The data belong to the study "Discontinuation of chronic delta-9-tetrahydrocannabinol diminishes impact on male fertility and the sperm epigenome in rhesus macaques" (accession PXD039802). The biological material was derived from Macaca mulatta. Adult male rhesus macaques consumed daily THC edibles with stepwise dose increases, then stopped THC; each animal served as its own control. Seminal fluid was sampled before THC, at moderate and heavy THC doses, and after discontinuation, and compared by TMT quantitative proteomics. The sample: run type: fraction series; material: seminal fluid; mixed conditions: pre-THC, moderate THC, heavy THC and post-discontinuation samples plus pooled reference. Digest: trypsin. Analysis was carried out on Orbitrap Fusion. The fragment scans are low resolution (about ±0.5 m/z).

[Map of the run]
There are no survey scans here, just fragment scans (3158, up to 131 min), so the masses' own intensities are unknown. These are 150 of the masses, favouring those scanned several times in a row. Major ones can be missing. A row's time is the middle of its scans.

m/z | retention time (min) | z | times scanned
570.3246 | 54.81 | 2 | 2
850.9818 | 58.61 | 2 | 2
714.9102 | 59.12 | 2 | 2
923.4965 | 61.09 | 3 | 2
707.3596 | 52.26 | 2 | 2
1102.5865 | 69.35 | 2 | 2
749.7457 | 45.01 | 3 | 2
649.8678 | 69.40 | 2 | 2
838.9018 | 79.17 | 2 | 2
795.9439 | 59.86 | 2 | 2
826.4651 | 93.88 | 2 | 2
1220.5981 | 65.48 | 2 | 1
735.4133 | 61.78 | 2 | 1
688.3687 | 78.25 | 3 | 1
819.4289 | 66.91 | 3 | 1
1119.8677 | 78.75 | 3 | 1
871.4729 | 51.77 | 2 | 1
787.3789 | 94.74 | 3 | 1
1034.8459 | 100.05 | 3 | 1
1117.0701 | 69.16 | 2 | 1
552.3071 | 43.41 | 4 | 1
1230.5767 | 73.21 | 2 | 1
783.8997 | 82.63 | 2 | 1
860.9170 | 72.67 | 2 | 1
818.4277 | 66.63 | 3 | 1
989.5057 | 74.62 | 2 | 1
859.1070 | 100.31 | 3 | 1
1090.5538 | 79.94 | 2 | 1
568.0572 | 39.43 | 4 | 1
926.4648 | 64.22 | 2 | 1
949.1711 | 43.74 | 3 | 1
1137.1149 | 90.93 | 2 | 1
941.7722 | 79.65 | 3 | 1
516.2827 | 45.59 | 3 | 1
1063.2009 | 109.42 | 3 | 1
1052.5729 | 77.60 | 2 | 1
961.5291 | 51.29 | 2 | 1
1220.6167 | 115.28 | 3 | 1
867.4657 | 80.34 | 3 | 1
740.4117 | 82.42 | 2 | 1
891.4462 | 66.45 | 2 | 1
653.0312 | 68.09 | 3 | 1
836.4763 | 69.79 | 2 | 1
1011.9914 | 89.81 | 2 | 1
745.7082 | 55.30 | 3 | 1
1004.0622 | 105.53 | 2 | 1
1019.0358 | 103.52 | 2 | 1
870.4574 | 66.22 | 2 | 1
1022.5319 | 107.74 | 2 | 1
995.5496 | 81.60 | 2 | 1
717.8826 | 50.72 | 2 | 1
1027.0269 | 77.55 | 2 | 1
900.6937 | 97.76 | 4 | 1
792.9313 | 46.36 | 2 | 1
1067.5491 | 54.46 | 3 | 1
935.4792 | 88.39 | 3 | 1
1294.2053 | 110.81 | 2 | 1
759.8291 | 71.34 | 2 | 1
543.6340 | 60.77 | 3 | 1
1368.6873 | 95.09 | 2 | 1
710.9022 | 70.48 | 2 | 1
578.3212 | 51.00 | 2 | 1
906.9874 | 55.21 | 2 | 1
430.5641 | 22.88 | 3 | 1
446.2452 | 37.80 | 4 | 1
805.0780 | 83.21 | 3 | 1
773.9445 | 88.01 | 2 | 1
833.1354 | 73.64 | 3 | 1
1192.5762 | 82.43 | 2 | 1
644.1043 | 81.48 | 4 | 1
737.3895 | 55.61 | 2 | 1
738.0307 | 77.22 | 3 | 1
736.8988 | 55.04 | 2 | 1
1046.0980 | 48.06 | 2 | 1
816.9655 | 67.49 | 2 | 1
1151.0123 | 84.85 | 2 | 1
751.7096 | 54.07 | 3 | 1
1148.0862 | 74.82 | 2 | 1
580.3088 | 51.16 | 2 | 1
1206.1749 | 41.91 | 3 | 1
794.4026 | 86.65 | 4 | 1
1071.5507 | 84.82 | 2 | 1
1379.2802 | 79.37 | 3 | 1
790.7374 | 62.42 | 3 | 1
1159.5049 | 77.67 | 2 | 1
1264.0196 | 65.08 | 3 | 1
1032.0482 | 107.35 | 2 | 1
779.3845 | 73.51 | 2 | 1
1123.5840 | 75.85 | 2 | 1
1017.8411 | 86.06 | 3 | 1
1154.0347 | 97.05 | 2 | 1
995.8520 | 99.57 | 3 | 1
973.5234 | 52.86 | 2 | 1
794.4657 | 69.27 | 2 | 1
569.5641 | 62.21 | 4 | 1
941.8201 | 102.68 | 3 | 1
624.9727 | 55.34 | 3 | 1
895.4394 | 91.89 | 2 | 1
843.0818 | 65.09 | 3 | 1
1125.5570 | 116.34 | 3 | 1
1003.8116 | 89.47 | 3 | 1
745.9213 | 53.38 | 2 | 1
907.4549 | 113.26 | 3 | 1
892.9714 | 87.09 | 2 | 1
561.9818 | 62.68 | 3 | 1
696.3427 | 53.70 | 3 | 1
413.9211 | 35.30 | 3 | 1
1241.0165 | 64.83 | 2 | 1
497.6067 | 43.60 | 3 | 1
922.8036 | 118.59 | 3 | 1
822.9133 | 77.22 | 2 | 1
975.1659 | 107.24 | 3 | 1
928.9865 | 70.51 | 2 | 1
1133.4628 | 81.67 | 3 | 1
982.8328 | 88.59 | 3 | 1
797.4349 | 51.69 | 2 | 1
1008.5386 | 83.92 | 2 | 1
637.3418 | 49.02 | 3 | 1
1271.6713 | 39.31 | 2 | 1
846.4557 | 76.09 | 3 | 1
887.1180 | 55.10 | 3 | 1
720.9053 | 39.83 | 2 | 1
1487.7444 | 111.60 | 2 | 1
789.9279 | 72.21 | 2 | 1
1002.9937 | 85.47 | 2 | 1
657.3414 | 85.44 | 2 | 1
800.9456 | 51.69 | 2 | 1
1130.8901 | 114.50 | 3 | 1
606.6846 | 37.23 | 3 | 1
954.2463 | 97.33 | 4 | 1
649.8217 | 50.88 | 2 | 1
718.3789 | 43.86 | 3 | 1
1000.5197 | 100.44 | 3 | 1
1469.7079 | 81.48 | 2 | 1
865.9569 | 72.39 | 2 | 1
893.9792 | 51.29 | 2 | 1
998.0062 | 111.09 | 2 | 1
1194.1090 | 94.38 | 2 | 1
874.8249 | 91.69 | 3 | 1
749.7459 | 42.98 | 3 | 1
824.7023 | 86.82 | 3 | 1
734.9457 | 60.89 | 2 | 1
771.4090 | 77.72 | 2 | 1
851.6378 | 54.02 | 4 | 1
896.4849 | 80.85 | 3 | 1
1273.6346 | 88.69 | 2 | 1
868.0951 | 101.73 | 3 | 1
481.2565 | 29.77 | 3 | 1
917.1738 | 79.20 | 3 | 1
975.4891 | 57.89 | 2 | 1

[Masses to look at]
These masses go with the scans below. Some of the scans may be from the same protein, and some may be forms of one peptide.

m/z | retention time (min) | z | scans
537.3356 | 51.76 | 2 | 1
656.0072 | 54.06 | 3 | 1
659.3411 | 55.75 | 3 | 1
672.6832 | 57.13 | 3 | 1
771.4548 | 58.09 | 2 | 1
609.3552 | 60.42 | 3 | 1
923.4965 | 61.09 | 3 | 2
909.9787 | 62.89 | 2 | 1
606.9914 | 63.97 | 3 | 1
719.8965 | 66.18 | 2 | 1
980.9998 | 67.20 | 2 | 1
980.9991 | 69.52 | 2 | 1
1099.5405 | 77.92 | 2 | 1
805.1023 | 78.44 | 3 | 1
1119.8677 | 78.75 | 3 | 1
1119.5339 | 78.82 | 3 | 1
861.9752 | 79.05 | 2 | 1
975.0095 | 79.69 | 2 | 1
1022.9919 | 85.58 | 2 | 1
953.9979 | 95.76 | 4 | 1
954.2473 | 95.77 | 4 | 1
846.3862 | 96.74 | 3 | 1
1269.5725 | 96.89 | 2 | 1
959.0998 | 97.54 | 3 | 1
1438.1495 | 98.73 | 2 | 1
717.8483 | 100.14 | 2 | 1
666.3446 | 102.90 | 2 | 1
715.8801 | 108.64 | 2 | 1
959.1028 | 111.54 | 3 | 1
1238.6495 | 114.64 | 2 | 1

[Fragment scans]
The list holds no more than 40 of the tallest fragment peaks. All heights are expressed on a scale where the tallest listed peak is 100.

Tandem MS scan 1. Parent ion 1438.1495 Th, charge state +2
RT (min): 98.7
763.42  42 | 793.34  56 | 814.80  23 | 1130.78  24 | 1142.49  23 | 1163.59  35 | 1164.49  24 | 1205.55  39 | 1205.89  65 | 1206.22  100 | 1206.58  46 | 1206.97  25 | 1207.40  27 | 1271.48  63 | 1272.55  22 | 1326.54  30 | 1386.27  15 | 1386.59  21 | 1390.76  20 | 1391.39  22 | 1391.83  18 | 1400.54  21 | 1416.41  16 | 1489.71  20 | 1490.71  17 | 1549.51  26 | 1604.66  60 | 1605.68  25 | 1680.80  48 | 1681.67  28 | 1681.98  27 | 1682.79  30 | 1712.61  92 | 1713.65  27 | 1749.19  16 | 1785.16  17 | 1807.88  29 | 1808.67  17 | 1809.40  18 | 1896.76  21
Ions assigned: 763.42 [y6], 793.34 [b4], 1142.49 [y9], 1163.59 [b7], 1164.49 [b7 iso1], 1271.48 [y10], 1272.55 [y10 iso1], 1326.54 [b8], 1386.59 [y11], 1489.71 [b9], 1490.71 [b9 iso1], 1549.51 [y12], 1604.66 [b10], 1605.68 [b10 iso1], 1712.61 [y13], 1713.65 [y13 iso1], 1896.76 [b12]
Candidate: [+304.2071]-LC[+57.0215]TNPC[+57.0215]IYYDEYTDC[+57.0215]SLEVR - 0.90
From: Cysteine-rich secretory protein 1 (CRISP1, Q9XSD3)

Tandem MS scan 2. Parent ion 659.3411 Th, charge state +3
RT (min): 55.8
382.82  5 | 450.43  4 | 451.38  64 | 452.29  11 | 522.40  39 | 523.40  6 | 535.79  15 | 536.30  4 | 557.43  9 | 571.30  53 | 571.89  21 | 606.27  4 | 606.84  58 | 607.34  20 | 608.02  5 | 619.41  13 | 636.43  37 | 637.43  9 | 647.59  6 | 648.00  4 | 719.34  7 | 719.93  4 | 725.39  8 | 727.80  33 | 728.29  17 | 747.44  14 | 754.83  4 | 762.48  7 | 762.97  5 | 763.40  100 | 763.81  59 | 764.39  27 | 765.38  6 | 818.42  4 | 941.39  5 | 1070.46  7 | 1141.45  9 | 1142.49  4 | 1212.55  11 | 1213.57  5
Ions assigned: 382.82 [y4²⁺], 451.38 [y1], 522.40 [y2], 523.40 [y2 iso1], 535.79 [b6²⁺], 571.30 [b7²⁺], 606.84 [b8²⁺], 619.41 [y3-NH3], 636.43 [y3], 637.43 [y3 iso1], 725.39 [b3], 727.80 [b10²⁺], 747.44 [y4-NH3], 762.97 [y11²⁺], 763.81 [b11²⁺], 818.42 [y5-NH3], 941.39 [b5], 1070.46 [b6], 1141.45 [b7], 1142.49 [b7 iso1], 1212.55 [b8], 1213.57 [b8 iso1]
Candidate: [+304.2071]-M[+15.9949]SWSEEAAQNAK[+304.2071] - 0.99
From: Cysteine-rich secretory protein 1 (CRISP1, Q9XSD3)

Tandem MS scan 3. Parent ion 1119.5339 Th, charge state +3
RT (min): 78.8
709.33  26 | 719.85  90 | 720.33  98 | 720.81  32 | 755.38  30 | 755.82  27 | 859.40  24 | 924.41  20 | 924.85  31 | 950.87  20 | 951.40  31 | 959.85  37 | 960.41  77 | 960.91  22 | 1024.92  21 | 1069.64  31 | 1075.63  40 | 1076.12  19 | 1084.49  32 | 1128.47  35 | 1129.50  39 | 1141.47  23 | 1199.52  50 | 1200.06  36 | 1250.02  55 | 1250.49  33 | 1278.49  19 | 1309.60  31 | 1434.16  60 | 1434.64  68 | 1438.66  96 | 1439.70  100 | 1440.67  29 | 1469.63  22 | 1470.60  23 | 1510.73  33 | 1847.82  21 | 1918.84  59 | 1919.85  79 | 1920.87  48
Ions assigned: 709.33 [b3], 719.85 [y14²⁺], 755.38 [y15²⁺], 859.40 [y8], 924.85 [b15²⁺], 950.87 [b16-H2O²⁺], 959.85 [b16²⁺], 960.41 [y9], 1024.92 [y20²⁺], 1084.49 [b7], 1128.47 [y11], 1141.47 [b8], 1199.52 [b21²⁺], 1250.02 [b22²⁺], 1278.49 [b23²⁺], 1309.60 [b10], 1434.16 [b26²⁺], 1438.66 [y14], 1439.70 [y14 iso1], 1469.63 [b11], 1470.60 [y29²⁺], 1847.82 [b15], 1918.84 [b16], 1919.85 [b16 iso1]
Candidate: [+304.2071]-LYQGGC[+57.0215]TGPAC[+57.0215]GTGYAPGRPATGPTIEEVD - 0.90
From: Heat shock 70 kDa protein 1-like (HSPA1L, F7CZ86)

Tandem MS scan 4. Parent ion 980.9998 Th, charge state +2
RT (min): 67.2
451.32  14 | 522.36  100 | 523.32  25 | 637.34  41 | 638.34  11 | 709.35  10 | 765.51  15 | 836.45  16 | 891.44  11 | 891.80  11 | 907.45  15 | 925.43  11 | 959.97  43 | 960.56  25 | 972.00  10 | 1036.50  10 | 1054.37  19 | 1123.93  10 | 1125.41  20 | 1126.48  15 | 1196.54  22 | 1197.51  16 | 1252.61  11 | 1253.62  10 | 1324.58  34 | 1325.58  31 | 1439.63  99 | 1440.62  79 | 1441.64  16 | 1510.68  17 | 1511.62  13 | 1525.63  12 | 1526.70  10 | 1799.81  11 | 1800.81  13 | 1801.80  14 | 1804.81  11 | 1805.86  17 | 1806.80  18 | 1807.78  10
Ions assigned: 451.32 [y1], 522.36 [y2], 637.34 [y3], 638.34 [y3 iso1], 709.35 [b3], 765.51 [y4], 836.45 [y5], 907.45 [y6 or b5-H2O], 925.43 [b5], 972.00 [precursor-H2O²⁺], 1036.50 [y7], 1054.37 [b6], 1125.41 [b7], 1126.48 [b7 iso1], 1196.54 [b8], 1197.51 [b8 iso1], 1252.61 [y9], 1253.62 [y9 iso1], 1324.58 [b9], 1325.58 [b9 iso1], 1439.63 [b10], 1440.62 [b10 iso1], 1510.68 [b11], 1511.62 [b11 iso1], 1525.63 [y11], 1526.70 [y11 iso1]
Candidate: [+304.2071]-MSWSEEAAQN[+0.9840]AK[+304.2071] - 0.98
From: Cysteine-rich secretory protein 1 (CRISP1, Q9XSD3)

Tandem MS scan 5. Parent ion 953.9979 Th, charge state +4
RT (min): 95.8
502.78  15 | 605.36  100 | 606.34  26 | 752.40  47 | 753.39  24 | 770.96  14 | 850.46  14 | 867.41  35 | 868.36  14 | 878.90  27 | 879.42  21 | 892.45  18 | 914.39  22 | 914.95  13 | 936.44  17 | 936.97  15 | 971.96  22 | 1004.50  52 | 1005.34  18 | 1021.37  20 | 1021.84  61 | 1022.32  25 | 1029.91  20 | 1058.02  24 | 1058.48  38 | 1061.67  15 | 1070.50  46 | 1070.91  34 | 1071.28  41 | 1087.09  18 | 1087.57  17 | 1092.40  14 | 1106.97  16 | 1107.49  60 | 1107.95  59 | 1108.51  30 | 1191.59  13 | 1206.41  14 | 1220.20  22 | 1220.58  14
Ions assigned: 502.78 [y6²⁺], 605.36 [y3], 752.40 [y4], 753.39 [y4 iso1], 850.46 [y5-NH3 or y13²⁺], 867.41 [y5], 868.36 [y5 iso1], 878.90 [b13²⁺], 892.45 [b5], 914.39 [b14²⁺], 936.44 [y15²⁺], 971.96 [b15²⁺], 1004.50 [y6], 1005.34 [y6 iso1], 1021.37 [b26³⁺], 1070.50 [b27³⁺], 1092.40 [b7], 1107.49 [b18²⁺], 1191.59 [b8]
Candidate: [+304.2071]-LESEETVVLEAHDANGDVPVTVTVHDFPGK[+304.2071] - 0.90
From: Complement C3 (C3, H9EXI6)

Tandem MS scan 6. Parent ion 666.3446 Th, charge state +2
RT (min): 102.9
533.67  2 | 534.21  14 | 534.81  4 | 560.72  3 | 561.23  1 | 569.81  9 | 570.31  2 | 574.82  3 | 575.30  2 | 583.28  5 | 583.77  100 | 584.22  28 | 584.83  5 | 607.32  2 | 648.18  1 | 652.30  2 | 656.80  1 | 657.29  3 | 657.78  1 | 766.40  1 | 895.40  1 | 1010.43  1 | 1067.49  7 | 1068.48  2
Ions assigned: 652.30 [b3], 657.29 [precursor-H2O²⁺], 766.40 [b4], 895.40 [b5], 1010.43 [b6], 1067.49 [b7], 1068.48 [b7 iso1]
Candidate: [+304.2071]-SFLNEDGVF - 0.90
From: Inactive ribonuclease-like protein 9 (RNASE9, Q7YRH3)

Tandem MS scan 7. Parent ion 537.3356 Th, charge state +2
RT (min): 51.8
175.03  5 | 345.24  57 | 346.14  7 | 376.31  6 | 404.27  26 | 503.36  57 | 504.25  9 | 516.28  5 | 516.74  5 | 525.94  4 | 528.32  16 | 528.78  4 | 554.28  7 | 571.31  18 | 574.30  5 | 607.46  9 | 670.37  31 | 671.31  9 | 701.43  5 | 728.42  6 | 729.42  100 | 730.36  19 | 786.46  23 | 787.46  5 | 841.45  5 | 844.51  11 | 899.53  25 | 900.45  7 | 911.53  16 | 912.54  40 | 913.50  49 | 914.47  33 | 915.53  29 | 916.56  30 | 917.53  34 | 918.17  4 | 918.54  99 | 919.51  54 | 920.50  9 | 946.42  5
Ions assigned: 175.03 [y1], 345.24 [y3], 376.31 [a1], 404.27 [b1], 503.36 [b2], 504.25 [b2 iso1], 528.32 [precursor-H2O²⁺], 554.28 [y5-NH3], 571.31 [y5], 670.37 [y6], 671.31 [y6 iso1], 701.43 [a4], 729.42 [b4], 730.36 [b4 iso1], 786.46 [b5], 787.46 [b5 iso1], 899.53 [b6], 900.45 [b6 iso1]
Candidate: [+304.2071]-VVPEGIR - 0.98
From: Complement C3 (C3, H9EXI6)

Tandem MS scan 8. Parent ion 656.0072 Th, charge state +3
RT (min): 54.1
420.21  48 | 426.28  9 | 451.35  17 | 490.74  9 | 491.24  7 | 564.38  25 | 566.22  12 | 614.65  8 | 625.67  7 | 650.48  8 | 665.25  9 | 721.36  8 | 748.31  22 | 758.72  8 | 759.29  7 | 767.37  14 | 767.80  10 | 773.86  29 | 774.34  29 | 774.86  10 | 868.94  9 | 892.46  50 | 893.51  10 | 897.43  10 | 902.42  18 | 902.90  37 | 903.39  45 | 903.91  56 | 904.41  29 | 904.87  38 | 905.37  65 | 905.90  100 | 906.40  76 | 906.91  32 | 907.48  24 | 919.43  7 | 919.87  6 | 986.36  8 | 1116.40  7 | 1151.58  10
Ions assigned: 420.21 [b1], 426.28 [y4²⁺], 451.35 [y1], 490.74 [y5²⁺], 614.65 [b7²⁺], 721.36 [y3-NH3], 758.72 [b9²⁺], 773.86 [y9²⁺], 986.36 [b5]
Candidate: [+304.2071]-DYC[+57.0215]NEEIMRK[+304.2071] - 0.90
From: Inactive ribonuclease-like protein 9 (RNASE9, Q7YRH3)

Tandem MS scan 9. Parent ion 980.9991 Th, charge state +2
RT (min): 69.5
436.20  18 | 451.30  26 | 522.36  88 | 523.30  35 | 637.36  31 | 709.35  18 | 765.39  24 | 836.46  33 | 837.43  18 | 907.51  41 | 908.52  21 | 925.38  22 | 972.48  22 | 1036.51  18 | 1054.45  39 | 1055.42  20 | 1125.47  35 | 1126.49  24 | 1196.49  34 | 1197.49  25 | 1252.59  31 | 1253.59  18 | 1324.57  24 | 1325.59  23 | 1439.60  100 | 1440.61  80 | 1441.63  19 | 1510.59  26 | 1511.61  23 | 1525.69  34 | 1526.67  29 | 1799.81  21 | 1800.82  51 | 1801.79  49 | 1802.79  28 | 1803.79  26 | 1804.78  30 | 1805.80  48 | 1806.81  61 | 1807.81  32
Same precursor as scan 4, but 2 min later. Shared peaks include that scan's y1, y2, y3, y4, y5, y7, y9 and y11.
Ions assigned: 436.20 [b1], 451.30 [y1], 522.36 [y2], 637.36 [y3], 709.35 [b3], 765.39 [y4], 836.46 [y5], 837.43 [y5 iso1], 907.51 [y6], 908.52 [y6 iso1], 925.38 [b5], 1036.51 [y7], 1054.45 [b6], 1055.42 [b6 iso1], 1125.47 [b7], 1126.49 [b7 iso1], 1196.49 [b8], 1197.49 [b8 iso1], 1252.59 [y9], 1253.59 [y9 iso1], 1324.57 [b9], 1325.59 [b9 iso1], 1439.60 [b10], 1440.61 [b10 iso1], 1510.59 [b11], 1511.61 [b11 iso1], 1525.69 [y11], 1526.67 [y11 iso1]
Candidate: [+304.2071]-MSWSEEAAQN[+0.9840]AK[+304.2071] - 0.98
From: Cysteine-rich secretory protein 1 (CRISP1, Q9XSD3)

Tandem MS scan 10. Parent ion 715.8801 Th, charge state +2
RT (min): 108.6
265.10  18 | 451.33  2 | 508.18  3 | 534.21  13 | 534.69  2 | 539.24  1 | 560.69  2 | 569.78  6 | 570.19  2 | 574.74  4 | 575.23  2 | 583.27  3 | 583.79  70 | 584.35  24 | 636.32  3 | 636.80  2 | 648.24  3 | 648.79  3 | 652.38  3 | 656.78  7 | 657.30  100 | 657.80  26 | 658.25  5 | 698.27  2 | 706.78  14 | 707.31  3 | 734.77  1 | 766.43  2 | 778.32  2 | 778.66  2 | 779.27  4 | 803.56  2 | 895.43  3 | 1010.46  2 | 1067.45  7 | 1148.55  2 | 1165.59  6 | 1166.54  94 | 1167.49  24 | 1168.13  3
Compared with scan 6, the neutral mass is about 99.07 Da heavier. Shared peaks include that scan's b3, b4, b5, b6 and b7.
Ions assigned: 265.10 [y2], 539.24 [b2], 652.38 [b3], 706.78 [precursor-H2O²⁺], 766.43 [b4], 779.27 [y7], 895.43 [b5], 1010.46 [b6], 1067.45 [b7], 1148.55 [b8-H2O], 1166.54 [b8], 1167.49 [b8 iso1]
Candidate: [+304.2071]-SFLNEDGVFV - 0.99
From: Inactive ribonuclease-like protein 9 (RNASE9, Q7YRH3)

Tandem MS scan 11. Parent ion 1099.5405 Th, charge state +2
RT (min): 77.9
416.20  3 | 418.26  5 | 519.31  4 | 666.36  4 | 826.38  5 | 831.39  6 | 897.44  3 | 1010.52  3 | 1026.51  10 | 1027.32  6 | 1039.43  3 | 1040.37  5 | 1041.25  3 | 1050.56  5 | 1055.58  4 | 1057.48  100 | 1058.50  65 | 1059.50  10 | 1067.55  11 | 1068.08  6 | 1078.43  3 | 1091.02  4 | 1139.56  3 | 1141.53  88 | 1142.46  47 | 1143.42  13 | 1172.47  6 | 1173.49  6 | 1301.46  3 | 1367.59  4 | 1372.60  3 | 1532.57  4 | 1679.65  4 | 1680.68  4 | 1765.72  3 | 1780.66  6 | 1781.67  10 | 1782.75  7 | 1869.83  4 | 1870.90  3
Ions assigned: 416.20 [y4], 418.26 [b1], 519.31 [b2], 666.36 [b3], 826.38 [b4], 831.39 [y8], 897.44 [b5], 1026.51 [b6], 1027.32 [b6 iso1], 1039.43 [y10-H2O], 1040.37 [y10-NH3], 1041.25 [y10-NH3 iso1], 1057.48 [y10], 1058.50 [y10 iso1], 1141.53 [b7], 1142.46 [b7 iso1], 1172.47 [y11], 1173.49 [y11 iso1], 1301.46 [y12], 1367.59 [b9], 1372.60 [y13], 1532.57 [y14], 1679.65 [y15], 1680.68 [y15 iso1], 1765.72 [b13-NH3], 1780.66 [y16], 1869.83 [b14], 1870.90 [b14 iso1]
Candidate: [+304.2071]-LTFC[+57.0215]AEDPENTSISPGR - 0.99
From: Endothelial lipase (LIPG, F6QUF1)

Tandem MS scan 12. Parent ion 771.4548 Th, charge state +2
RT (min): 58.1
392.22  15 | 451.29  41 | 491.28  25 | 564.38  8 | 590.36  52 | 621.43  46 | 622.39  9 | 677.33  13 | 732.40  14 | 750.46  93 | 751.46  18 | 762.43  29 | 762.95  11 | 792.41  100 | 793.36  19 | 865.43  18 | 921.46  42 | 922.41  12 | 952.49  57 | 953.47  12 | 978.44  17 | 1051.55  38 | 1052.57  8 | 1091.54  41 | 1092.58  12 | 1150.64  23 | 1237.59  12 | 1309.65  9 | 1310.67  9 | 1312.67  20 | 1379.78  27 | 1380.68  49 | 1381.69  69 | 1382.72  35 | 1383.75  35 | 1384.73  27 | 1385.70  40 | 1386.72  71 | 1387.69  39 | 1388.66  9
Ions assigned: 392.22 [b1], 451.29 [y1], 491.28 [b2], 564.38 [y2], 590.36 [b3], 621.43 [y3], 622.39 [y3 iso1], 677.33 [b4], 732.40 [y4-H2O], 750.46 [y4], 751.46 [y4 iso1], 762.43 [precursor-H2O²⁺], 792.41 [b5], 793.36 [b5 iso1], 865.43 [y5], 921.46 [b6], 922.41 [b6 iso1], 952.49 [y6], 953.47 [y6 iso1], 978.44 [b7], 1051.55 [y7], 1052.57 [y7 iso1], 1091.54 [b8], 1092.58 [b8 iso1], 1150.64 [y8]
Candidate: [+304.2071]-SVVSDEGLK[+304.2071] - 0.99
From: Heat shock 70 kDa protein 1-like (HSPA1L, F7CZ86)

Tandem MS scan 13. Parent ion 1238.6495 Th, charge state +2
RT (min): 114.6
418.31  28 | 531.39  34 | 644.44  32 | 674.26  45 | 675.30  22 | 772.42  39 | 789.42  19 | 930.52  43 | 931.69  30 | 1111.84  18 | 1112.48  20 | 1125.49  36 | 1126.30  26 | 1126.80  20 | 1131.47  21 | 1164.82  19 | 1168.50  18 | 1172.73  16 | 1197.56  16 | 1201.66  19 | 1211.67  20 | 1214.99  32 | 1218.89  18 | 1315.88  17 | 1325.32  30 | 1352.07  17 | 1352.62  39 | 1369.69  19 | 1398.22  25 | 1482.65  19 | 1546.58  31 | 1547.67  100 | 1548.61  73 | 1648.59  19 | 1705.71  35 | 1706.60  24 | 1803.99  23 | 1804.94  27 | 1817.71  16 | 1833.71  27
Ions assigned: 418.31 [b1], 531.39 [b2], 644.44 [b3], 674.26 [y6], 675.30 [y6 iso1], 772.42 [b4], 789.42 [y7], 930.52 [b6], 931.69 [b6 iso1], 1126.80 [b8], 1197.56 [b9], 1546.58 [y14]
Candidate: [+304.2071]-ILLQGTPVAQ[+0.9840]MTEDAIDAER - 0.55; or [+304.2071]-ILLQGTPVAQMTEDAIDAER as its M+1 isotope - 0.05
From: Complement C3 (C3, H9EXI6), if the peptide is right

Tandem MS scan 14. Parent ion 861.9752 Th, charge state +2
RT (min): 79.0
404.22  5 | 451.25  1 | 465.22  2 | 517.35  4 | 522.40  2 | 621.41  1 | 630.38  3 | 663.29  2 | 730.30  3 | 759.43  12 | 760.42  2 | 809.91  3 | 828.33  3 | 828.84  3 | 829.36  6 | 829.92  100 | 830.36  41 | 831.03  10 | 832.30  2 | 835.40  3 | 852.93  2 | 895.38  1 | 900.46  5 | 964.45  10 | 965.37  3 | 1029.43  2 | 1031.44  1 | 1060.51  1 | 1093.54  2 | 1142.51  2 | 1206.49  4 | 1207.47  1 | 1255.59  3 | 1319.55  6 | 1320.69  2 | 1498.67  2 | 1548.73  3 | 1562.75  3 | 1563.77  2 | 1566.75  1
Ions assigned: 404.22 [b1], 517.35 [b2], 630.38 [b3], 663.29 [y5], 759.43 [b4], 760.42 [b4 iso1], 964.45 [y8], 965.37 [y8 iso1], 1060.51 [b7], 1093.54 [y9], 1206.49 [y10], 1207.47 [y10 iso1], 1319.55 [y11], 1320.69 [y11 iso1], 1548.73 [b11]
Candidate: [+304.2071]-VIIEPGM[+15.9949]PLYDR - 0.98
From: a variant or close relative of Inactive ribonuclease-like protein 9 (RNASE9, Q7YRH3)

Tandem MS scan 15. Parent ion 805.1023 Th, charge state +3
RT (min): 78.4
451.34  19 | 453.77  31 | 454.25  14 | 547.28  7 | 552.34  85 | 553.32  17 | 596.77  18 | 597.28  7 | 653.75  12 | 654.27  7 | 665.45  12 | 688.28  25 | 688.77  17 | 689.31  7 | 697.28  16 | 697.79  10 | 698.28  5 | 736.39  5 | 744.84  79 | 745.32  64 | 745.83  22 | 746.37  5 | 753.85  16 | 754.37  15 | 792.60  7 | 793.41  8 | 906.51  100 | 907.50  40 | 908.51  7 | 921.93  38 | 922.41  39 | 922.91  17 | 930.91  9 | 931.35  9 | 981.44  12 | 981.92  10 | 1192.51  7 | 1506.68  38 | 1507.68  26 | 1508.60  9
Ions assigned: 451.34 [y1], 453.77 [y6²⁺], 547.28 [b2], 552.34 [y2], 553.32 [y2 iso1], 596.77 [b7²⁺], 653.75 [b8²⁺], 665.45 [y3], 688.28 [b9-H2O²⁺], 697.28 [b9²⁺], 744.84 [b10-H2O²⁺], 753.85 [b10²⁺], 792.60 [y5-NH3], 793.41 [b11-H2O²⁺], 906.51 [y6], 907.50 [y6 iso1], 921.93 [b14-H2O²⁺], 931.35 [b14²⁺], 1192.51 [b7], 1506.68 [b10], 1507.68 [b10 iso1]
Candidate: [+304.2071]-EIC[+57.0215]EEQVNSLPGSITK[+304.2071] as its M+1 isotope - 0.90
From: Complement C3 (C3, H9EXI6)

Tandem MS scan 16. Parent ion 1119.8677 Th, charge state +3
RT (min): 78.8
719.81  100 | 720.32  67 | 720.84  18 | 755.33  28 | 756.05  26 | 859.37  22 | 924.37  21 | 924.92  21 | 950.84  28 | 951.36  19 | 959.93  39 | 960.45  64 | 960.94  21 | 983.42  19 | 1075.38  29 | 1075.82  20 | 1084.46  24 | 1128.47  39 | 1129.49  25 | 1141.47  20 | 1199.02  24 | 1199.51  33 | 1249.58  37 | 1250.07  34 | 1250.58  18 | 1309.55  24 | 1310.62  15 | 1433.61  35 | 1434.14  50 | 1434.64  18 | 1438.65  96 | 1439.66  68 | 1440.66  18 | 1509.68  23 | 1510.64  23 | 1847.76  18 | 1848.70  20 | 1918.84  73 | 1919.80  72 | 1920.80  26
Ions assigned: 719.81 [y14²⁺], 755.33 [y15²⁺], 859.37 [y8], 924.37 [b15²⁺], 950.84 [b16-H2O²⁺], 959.93 [b16²⁺], 960.45 [y9], 983.42 [b6], 1084.46 [b7], 1128.47 [y11], 1129.49 [y11 iso1], 1141.47 [b8], 1199.51 [b21²⁺], 1249.58 [b22²⁺], 1309.55 [b10], 1310.62 [b10 iso1], 1434.14 [b26²⁺], 1438.65 [y14], 1439.66 [y14 iso1], 1509.68 [y15], 1510.64 [y15 iso1], 1847.76 [b15], 1848.70 [b15 iso1], 1918.84 [b16], 1919.80 [b16 iso1]
Candidate: [+304.2071]-LYQGGC[+57.0215]TGPAC[+57.0215]GTGYAPGRPATGPTIEEVD as its M+1 isotope - 0.90
From: Heat shock 70 kDa protein 1-like (HSPA1L, F7CZ86)

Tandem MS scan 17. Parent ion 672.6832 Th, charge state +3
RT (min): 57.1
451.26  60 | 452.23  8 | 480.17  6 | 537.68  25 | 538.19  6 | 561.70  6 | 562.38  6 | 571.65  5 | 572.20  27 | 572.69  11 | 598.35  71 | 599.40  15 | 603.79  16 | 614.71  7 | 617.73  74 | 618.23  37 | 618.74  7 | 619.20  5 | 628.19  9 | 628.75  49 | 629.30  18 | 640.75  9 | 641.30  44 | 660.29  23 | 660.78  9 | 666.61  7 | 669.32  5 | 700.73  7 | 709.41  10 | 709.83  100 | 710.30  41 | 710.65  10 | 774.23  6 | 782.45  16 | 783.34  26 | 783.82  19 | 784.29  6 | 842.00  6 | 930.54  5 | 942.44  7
Ions assigned: 451.26 [y1], 452.23 [y1 iso1], 480.17 [b6²⁺], 537.68 [b7²⁺], 598.35 [y2], 599.40 [y2 iso1], 617.73 [b8²⁺], 628.19 [b3], 669.32 [y3], 700.73 [b10-H2O²⁺], 709.83 [b10²⁺], 782.45 [y4], 783.34 [b11²⁺], 942.44 [y5]
Candidate: [+304.2071]-VSHSEDDC[+57.0215]IAFK[+304.2071] - 0.99
From: Complement C3 (C3, H9EXI6)

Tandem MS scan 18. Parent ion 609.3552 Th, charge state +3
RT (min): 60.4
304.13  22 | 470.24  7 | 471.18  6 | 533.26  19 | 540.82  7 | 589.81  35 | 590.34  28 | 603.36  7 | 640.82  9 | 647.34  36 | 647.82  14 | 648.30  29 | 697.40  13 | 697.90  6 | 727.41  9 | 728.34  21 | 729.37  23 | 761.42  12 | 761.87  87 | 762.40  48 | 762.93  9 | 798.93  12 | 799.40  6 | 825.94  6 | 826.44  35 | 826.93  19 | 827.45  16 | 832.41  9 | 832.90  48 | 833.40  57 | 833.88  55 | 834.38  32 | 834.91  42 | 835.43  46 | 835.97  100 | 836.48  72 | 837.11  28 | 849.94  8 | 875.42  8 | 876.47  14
Ions assigned: 304.13 [y2], 470.24 [y9³⁺], 533.26 [b2], 540.82 [b4²⁺], 589.81 [y7²⁺], 603.36 [precursor-H2O³⁺], 640.82 [b6²⁺], 647.82 [y8²⁺], 697.40 [b7²⁺], 728.34 [y6-H2O], 729.37 [y6-NH3], 761.87 [b8²⁺], 826.44 [b9²⁺]
Candidate: [+304.2071]-LDDK[+304.2071]VTLEER - 0.99
From: Complement C3 (C3, H9EXI6)

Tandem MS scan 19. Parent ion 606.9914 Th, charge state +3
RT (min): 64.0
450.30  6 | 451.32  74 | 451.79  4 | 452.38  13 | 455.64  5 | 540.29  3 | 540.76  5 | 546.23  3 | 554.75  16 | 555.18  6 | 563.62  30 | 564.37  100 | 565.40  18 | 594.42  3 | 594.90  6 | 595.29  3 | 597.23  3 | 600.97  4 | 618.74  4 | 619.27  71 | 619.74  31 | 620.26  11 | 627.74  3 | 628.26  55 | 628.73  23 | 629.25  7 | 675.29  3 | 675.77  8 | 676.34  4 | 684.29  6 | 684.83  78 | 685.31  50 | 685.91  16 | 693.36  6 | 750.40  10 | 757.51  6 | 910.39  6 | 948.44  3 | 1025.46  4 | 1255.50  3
Ions assigned: 451.32 [y1], 554.75 [b7-H2O²⁺], 563.62 [b7²⁺], 564.37 [y2], 565.40 [y2 iso1], 600.97 [precursor-H2O³⁺], 619.27 [b3-H2O or b8-H2O²⁺], 628.26 [b8²⁺], 675.77 [b9-H2O²⁺], 684.83 [b9²⁺], 693.36 [y3], 750.40 [b4], 910.39 [b5], 1025.46 [b6], 1255.50 [b8]
Candidate: [+304.2071]-ATC[+57.0215]LC[+57.0215]DTEIK[+304.2071] - 0.99
From: Cysteine-rich secretory protein 1 (CRISP1, Q9XSD3)

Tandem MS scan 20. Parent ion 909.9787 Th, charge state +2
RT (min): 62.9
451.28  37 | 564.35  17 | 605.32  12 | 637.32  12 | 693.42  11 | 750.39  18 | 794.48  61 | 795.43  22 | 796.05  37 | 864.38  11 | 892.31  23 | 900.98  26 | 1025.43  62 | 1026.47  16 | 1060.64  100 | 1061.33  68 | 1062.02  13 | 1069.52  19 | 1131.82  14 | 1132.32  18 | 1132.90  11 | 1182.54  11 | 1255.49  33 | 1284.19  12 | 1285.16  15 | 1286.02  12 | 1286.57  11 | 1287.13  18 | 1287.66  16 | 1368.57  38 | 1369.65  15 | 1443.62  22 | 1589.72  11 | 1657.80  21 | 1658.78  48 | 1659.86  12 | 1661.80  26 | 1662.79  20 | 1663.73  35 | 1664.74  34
The same neutral mass as scan 19, in a different charge state. Recurring here: that scan's b4, b6, b8, y1, y2 and y3.
Ions assigned: 451.28 [y1], 564.35 [y2], 637.32 [b3], 693.42 [y3], 750.39 [b4], 794.48 [y4], 795.43 [y4 iso1], 892.31 [b5-H2O], 900.98 [precursor-H2O²⁺], 1025.43 [b6], 1026.47 [b6 iso1], 1069.52 [y6], 1182.54 [y7], 1255.49 [b8], 1368.57 [b9], 1369.65 [b9 iso1], 1443.62 [y9]
Candidate: [+304.2071]-ATC[+57.0215]LC[+57.0215]DTEIK[+304.2071] - 0.99
From: Cysteine-rich secretory protein 1 (CRISP1, Q9XSD3)

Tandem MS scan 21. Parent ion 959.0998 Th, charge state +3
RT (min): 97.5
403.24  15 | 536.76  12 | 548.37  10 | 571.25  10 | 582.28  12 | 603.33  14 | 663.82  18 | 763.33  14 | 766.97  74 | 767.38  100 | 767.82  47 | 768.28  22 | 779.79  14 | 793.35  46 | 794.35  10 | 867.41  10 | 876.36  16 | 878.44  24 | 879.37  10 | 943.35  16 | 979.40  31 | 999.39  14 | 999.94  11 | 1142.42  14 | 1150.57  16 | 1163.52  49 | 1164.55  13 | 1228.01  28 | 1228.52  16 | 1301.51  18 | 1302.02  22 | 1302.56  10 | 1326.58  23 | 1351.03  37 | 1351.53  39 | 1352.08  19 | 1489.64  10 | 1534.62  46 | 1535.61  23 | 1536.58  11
The same neutral mass as scan 1, at another charge. Recurring here: scan 1's b4, b7, b8, b9, y6 and y9.
Ions assigned: 403.24 [y3], 582.28 [b7²⁺], 603.33 [y5], 663.82 [b8²⁺], 763.33 [y6], 793.35 [b4], 794.35 [b4 iso1], 867.41 [b11²⁺], 878.44 [y7], 879.37 [y7 iso1], 979.40 [y8], 999.39 [b13²⁺], 1142.42 [y9], 1163.52 [b7], 1164.55 [b7 iso1], 1228.01 [b17-H2O²⁺], 1302.02 [b18²⁺], 1326.58 [b8], 1351.53 [b19²⁺], 1489.64 [b9]
Candidate: [+304.2071]-LC[+57.0215]TNPC[+57.0215]IYYDEYTDC[+57.0215]SLEVR - 0.99
From: Cysteine-rich secretory protein 1 (CRISP1, Q9XSD3)

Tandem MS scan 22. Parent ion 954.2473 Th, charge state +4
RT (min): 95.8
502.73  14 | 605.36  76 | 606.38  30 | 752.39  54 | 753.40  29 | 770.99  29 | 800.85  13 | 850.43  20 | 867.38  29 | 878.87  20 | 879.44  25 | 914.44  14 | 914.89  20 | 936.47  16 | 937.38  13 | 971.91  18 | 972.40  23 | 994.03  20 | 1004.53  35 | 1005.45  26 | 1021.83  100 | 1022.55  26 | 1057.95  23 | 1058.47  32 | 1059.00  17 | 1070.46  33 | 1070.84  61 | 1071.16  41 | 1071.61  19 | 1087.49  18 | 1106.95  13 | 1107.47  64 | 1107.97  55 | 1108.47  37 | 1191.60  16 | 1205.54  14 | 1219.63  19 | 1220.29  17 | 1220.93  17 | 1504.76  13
Relative to scan 5, the neutral mass is about 1.00 Da heavier. Recurring here: that scan's b26³⁺, b27³⁺, y3, y4, y5, y6, y6²⁺ and y15²⁺.
Ions assigned: 502.73 [y6²⁺], 605.36 [y3], 752.39 [y4], 753.40 [y4 iso1], 770.99 [y19³⁺], 800.85 [y12²⁺], 850.43 [y5-NH3 or y13²⁺], 867.38 [y5], 879.44 [b13²⁺], 914.89 [b14²⁺], 936.47 [y15²⁺], 972.40 [b15²⁺], 994.03 [y16²⁺], 1004.53 [y6], 1005.45 [y6 iso1], 1021.83 [b26³⁺], 1058.47 [b17²⁺], 1070.84 [b27³⁺], 1087.49 [y18²⁺], 1107.47 [b18²⁺], 1191.60 [b8], 1205.54 [b20²⁺], 1504.76 [b11]
Candidate: [+304.2071]-LESEETVVLEAHDAN[+0.9840]GDVPVTVTVHDFPGK[+304.2071] - 0.85
From: Complement C3 (C3, H9EXI6)

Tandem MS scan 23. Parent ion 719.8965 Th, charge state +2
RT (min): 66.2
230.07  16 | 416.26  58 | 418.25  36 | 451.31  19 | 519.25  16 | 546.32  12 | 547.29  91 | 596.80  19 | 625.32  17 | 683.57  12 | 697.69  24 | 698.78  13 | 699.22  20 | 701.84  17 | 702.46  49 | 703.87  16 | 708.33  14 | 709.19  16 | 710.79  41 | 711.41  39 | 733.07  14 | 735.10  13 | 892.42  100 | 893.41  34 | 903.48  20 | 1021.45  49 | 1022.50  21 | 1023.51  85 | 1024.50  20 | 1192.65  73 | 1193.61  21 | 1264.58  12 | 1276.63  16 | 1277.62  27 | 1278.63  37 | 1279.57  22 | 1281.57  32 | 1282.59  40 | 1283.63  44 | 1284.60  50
Ions assigned: 416.26 [y3], 418.25 [b1], 519.25 [a2], 547.29 [b2], 710.79 [precursor-H2O²⁺], 892.42 [y7], 893.41 [y7 iso1], 1021.45 [y8], 1022.50 [y8 iso1], 1023.51 [b6], 1024.50 [b6 iso1], 1264.58 [b8]
Candidate: [+304.2071]-LEPYTDQLR - 0.95
From: Apolipoprotein A-IV (APOA4, F7FQN6)

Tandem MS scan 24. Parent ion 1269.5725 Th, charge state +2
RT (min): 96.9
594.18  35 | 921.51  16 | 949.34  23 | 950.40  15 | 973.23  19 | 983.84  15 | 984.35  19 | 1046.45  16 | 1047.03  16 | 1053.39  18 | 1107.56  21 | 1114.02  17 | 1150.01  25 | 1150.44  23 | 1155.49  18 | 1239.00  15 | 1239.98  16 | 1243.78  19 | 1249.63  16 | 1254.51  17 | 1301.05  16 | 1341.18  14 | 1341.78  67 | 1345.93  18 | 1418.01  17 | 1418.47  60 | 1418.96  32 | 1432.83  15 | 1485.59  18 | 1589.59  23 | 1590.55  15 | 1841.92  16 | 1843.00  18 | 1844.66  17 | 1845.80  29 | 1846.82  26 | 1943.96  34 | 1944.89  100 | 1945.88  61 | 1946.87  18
Ions assigned: 594.18 [y5], 921.51 [a5 or y8-H2O], 949.34 [b5], 950.40 [b5 iso1], 1107.56 [b7], 1254.51 [b8], 1589.59 [y14], 1590.55 [y14 iso1], 1845.80 [b13], 1846.82 [b13 iso1], 1944.89 [b14]
Candidate: [+304.2071]-QC[+57.0215]QDLGTFTEN[+0.9840]M[+15.9949]VVFGC[+57.0215]PN - 0.30; or [+304.2071]-QC[+57.0215]QDLGTFTENM[+15.9949]VVFGC[+57.0215]PN as its M+1 isotope - 0.10
From: Complement C3 (C3, H9EXI6), if the peptide is right

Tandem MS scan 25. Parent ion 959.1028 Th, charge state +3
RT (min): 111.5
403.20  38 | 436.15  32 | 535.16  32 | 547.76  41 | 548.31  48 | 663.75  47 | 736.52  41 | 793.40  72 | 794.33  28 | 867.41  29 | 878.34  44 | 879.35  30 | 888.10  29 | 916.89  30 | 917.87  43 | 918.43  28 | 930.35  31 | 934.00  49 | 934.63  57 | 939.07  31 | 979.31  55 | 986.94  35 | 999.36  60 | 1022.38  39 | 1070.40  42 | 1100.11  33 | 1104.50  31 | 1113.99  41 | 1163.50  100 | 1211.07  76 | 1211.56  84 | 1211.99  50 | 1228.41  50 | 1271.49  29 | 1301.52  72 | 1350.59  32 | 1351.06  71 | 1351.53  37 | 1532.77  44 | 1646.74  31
The same neutral mass as scan 1, in a different charge state, but 13 min later. Recurring here: scan 1's b4, b7 and y10.
Ions assigned: 403.20 [y3], 793.40 [b4], 794.33 [b4 iso1], 867.41 [b11²⁺], 878.34 [y7], 879.35 [y7 iso1], 979.31 [y8], 999.36 [b13²⁺], 1163.50 [b7], 1271.49 [y10], 1301.52 [b18²⁺], 1351.06 [b19²⁺]
Candidate: [+304.2071]-LC[+57.0215]TNPC[+57.0215]IYYDEYTDC[+57.0215]SLEVR - 0.90
From: Cysteine-rich secretory protein 1 (CRISP1, Q9XSD3)

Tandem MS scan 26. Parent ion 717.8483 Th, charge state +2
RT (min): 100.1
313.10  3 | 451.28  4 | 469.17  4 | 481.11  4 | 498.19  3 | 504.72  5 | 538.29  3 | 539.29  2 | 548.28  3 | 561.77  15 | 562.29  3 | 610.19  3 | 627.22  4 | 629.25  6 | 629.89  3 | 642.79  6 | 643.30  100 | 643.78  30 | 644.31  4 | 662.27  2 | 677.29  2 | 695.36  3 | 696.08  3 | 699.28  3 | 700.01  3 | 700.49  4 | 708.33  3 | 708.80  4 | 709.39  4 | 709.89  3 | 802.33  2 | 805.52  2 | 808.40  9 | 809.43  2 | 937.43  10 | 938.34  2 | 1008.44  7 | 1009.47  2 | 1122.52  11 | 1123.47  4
Ions assigned: 313.10 [y2], 481.11 [y4-NH3], 498.19 [y4], 548.28 [b3], 610.19 [y5-NH3], 627.22 [y5], 677.29 [b4-H2O], 695.36 [b4], 708.80 [precursor-H2O²⁺], 808.40 [b5], 809.43 [b5 iso1], 937.43 [b6], 938.34 [b6 iso1], 1008.44 [b7], 1009.47 [b7 iso1], 1122.52 [b8], 1123.47 [b8 iso1]
Candidate: [+304.2071]-AGDFLEANYM - 0.99
From: Complement C3 (C3, H9EXI6)

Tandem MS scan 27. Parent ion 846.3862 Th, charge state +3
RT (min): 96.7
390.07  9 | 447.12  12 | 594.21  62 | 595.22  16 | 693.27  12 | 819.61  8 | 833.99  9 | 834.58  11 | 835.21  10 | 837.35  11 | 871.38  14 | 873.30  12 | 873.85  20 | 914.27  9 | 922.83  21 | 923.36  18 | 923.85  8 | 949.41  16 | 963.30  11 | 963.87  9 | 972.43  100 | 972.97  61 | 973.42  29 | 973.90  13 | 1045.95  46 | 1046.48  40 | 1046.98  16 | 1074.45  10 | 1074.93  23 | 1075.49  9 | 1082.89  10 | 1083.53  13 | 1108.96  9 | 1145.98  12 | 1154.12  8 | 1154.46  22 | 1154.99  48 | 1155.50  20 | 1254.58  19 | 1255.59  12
Ions assigned: 390.07 [y3], 447.12 [y4], 594.21 [y5], 595.22 [y5 iso1], 693.27 [y6], 873.85 [b12²⁺], 922.83 [b13²⁺], 949.41 [b5], 972.43 [b14²⁺], 1045.95 [b15²⁺], 1074.93 [b16²⁺], 1154.99 [b17²⁺], 1254.58 [b8], 1255.59 [b8 iso1]
Candidate: [+304.2071]-QC[+57.0215]QDLGTFTENM[+15.9949]VVFGC[+57.0215]PN - 0.90
From: Complement C3 (C3, H9EXI6)

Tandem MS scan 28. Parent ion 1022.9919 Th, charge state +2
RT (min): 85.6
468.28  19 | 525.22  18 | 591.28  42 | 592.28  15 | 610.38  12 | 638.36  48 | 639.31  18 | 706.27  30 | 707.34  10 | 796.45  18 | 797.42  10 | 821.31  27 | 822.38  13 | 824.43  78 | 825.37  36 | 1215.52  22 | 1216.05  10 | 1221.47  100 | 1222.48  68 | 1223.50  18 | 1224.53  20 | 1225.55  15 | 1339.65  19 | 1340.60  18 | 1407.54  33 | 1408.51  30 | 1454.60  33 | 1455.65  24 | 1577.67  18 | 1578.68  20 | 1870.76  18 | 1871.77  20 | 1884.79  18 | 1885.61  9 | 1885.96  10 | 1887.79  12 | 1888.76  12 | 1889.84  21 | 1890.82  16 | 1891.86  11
Ions assigned: 468.28 [b1], 525.22 [b2], 591.28 [y5], 592.28 [y5 iso1], 610.38 [a3], 638.36 [b3], 639.31 [b3 iso1], 706.27 [y6], 707.34 [y6 iso1], 796.45 [a4], 821.31 [y7], 822.38 [y7 iso1], 824.43 [b4], 825.37 [b4 iso1], 1221.47 [y11], 1222.48 [y11 iso1], 1224.53 [b8], 1225.55 [b8 iso1], 1339.65 [b9], 1340.60 [b9 iso1], 1407.54 [y12], 1408.51 [y12 iso1], 1454.60 [b10], 1455.65 [b10 iso1], 1577.67 [y14], 1578.68 [y14 iso1], 1870.76 [b14], 1871.77 [b14 iso1]
Candidate: [+304.2071]-YGLWPSTDDDISTDR - 0.99
From: Cysteine-rich secretory protein 1 (CRISP1, Q9XSD3)

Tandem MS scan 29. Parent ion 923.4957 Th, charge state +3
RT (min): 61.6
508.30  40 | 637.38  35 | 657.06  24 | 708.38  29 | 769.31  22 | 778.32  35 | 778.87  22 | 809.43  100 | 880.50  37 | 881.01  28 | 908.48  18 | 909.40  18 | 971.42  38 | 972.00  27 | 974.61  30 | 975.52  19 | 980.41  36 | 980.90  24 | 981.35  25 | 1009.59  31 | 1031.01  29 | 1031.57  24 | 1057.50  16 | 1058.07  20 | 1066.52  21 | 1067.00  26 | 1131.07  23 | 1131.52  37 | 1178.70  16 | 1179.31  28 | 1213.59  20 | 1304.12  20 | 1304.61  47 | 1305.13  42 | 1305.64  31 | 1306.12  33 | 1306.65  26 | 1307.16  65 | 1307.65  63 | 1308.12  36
Ions assigned: 508.30 [y2], 637.38 [y3], 657.06 [b6²⁺], 708.38 [y4], 769.31 [b8-H2O²⁺], 778.32 [b8²⁺], 809.43 [y5], 880.50 [b10²⁺], 908.48 [y6], 972.00 [b12-NH3²⁺ or b12-H2O²⁺], 980.41 [b12²⁺], 1009.59 [y7], 1031.01 [b13²⁺], 1057.50 [b14-H2O²⁺], 1067.00 [b14²⁺], 1131.52 [b15²⁺], 1213.59 [y9]
Candidate: [+304.2071]-SEETK[+304.2071]ENEGFTVTAEGK[+304.2071] - 0.99
From: Complement C3 (C3, H9EXI6)

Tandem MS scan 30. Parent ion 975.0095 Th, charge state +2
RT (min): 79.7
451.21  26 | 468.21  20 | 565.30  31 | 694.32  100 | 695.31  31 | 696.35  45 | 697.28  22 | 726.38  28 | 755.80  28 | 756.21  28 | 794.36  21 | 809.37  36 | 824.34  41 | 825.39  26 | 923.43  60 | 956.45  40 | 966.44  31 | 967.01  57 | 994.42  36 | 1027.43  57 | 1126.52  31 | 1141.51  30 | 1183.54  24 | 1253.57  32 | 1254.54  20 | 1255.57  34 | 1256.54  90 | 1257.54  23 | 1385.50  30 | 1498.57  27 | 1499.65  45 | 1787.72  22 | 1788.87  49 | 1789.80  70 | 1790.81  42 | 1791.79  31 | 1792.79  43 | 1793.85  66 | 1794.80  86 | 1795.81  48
Ions assigned: 451.21 [y1], 468.21 [b1], 696.35 [b3], 697.28 [b3 iso1], 966.44 [precursor-H2O²⁺], 1183.54 [b7], 1253.57 [y7], 1254.54 [y7 iso1], 1498.57 [b9]
Candidate: [+304.2071]-YLDETEQWEK[+304.2071] - 0.55
From: Complement C3 (C3, H9EXI6), if the peptide is right

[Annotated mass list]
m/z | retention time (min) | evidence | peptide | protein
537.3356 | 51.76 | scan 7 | [+304.2071]-VVPEGIR | Complement C3 (H9EXI6)
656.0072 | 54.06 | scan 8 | [+304.2071]-DYC[+57.0215]NEEIMRK[+304.2071] | RNASE9
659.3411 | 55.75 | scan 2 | [+304.2071]-M[+15.9949]SWSEEAAQNAK[+304.2071] | CRISP1
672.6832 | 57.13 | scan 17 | [+304.2071]-VSHSEDDC[+57.0215]IAFK[+304.2071] | Complement C3 (H9EXI6)
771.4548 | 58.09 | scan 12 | [+304.2071]-SVVSDEGLK[+304.2071] | HSPA1L
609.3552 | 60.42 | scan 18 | [+304.2071]-LDDK[+304.2071]VTLEER | Complement C3 (H9EXI6)
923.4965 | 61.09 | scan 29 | [+304.2071]-SEETK[+304.2071]ENEGFTVTAEGK[+304.2071] | Complement C3 (H9EXI6)
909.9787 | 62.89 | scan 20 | [+304.2071]-ATC[+57.0215]LC[+57.0215]DTEIK[+304.2071] | CRISP1
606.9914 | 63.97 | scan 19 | [+304.2071]-ATC[+57.0215]LC[+57.0215]DTEIK[+304.2071] | CRISP1
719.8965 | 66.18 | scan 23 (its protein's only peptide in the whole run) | [+304.2071]-LEPYTDQLR | APOA4 (rests on one peptide)
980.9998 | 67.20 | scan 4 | [+304.2071]-MSWSEEAAQN[+0.9840]AK[+304.2071] | CRISP1
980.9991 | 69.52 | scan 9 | [+304.2071]-MSWSEEAAQN[+0.9840]AK[+304.2071] | CRISP1
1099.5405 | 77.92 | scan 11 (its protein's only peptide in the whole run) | [+304.2071]-LTFC[+57.0215]AEDPENTSISPGR | LIPG (rests on one peptide)
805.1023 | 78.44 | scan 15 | [+304.2071]-EIC[+57.0215]EEQVNSLPGSITK[+304.2071] as its M+1 isotope | Complement C3 (H9EXI6)
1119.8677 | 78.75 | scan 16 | [+304.2071]-LYQGGC[+57.0215]TGPAC[+57.0215]GTGYAPGRPATGPTIEEVD as its M+1 isotope | HSPA1L
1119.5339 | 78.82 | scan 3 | [+304.2071]-LYQGGC[+57.0215]TGPAC[+57.0215]GTGYAPGRPATGPTIEEVD | HSPA1L
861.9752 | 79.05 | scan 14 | [+304.2071]-VIIEPGM[+15.9949]PLYDR | a variant or close relative of RNASE9
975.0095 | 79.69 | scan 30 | [+304.2071]-YLDETEQWEK[+304.2071] (uncertain) | Complement C3 (H9EXI6), if the peptide is right
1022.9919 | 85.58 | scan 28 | [+304.2071]-YGLWPSTDDDISTDR | CRISP1
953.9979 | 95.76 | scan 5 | [+304.2071]-LESEETVVLEAHDANGDVPVTVTVHDFPGK[+304.2071] | Complement C3 (H9EXI6)
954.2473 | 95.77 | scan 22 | [+304.2071]-LESEETVVLEAHDAN[+0.9840]GDVPVTVTVHDFPGK[+304.2071] | Complement C3 (H9EXI6)
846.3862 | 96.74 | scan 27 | [+304.2071]-QC[+57.0215]QDLGTFTENM[+15.9949]VVFGC[+57.0215]PN | Complement C3 (H9EXI6)
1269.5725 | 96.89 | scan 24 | [+304.2071]-QC[+57.0215]QDLGTFTEN[+0.9840]M[+15.9949]VVFGC[+57.0215]PN (only a guess) | Complement C3 (H9EXI6), if the peptide is right
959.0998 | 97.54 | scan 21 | [+304.2071]-LC[+57.0215]TNPC[+57.0215]IYYDEYTDC[+57.0215]SLEVR | CRISP1
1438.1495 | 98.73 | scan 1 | [+304.2071]-LC[+57.0215]TNPC[+57.0215]IYYDEYTDC[+57.0215]SLEVR | CRISP1
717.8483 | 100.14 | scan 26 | [+304.2071]-AGDFLEANYM | Complement C3 (H9EXI6)
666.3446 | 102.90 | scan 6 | [+304.2071]-SFLNEDGVF | RNASE9
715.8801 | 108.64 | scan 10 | [+304.2071]-SFLNEDGVFV | RNASE9
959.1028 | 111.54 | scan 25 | [+304.2071]-LC[+57.0215]TNPC[+57.0215]IYYDEYTDC[+57.0215]SLEVR | CRISP1
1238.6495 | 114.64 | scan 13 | [+304.2071]-ILLQGTPVAQ[+0.9840]MTEDAIDAER (uncertain) | Complement C3 (H9EXI6), if the peptide is right

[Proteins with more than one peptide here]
- Scans 1, 2, 4, 9, 19, 20, 21, 25 and 28: 4 peptides of Cysteine-rich secretory protein 1 (CRISP1, Q9XSD3). These scans cover residues 65-76, 128-142, 206-225 and 240-249 of its 249 residues.
- Scans 3, 12 and 16: 2 peptides of Heat shock 70 kDa protein 1-like (HSPA1L, F7CZ86). These scans cover residues 553-561 and 612-641 of its 641 residues.
- Scans 5, 7, 15, 17, 18, 22, 26, 27 and 29: 8 peptides of Complement C3 (C3, H9EXI6). These scans cover residues 36-65, 931-937, 1156-1181, 1321-1337, 1451-1462, 1523-1532 and 1645-1663 of its 1663 residues. Scans 13, 24 and 30 may belong here too.
- Scans 6, 8, 10 and 14: 4 peptides of Inactive ribonuclease-like protein 9 (RNASE9, Q7YRH3) or of its close relatives.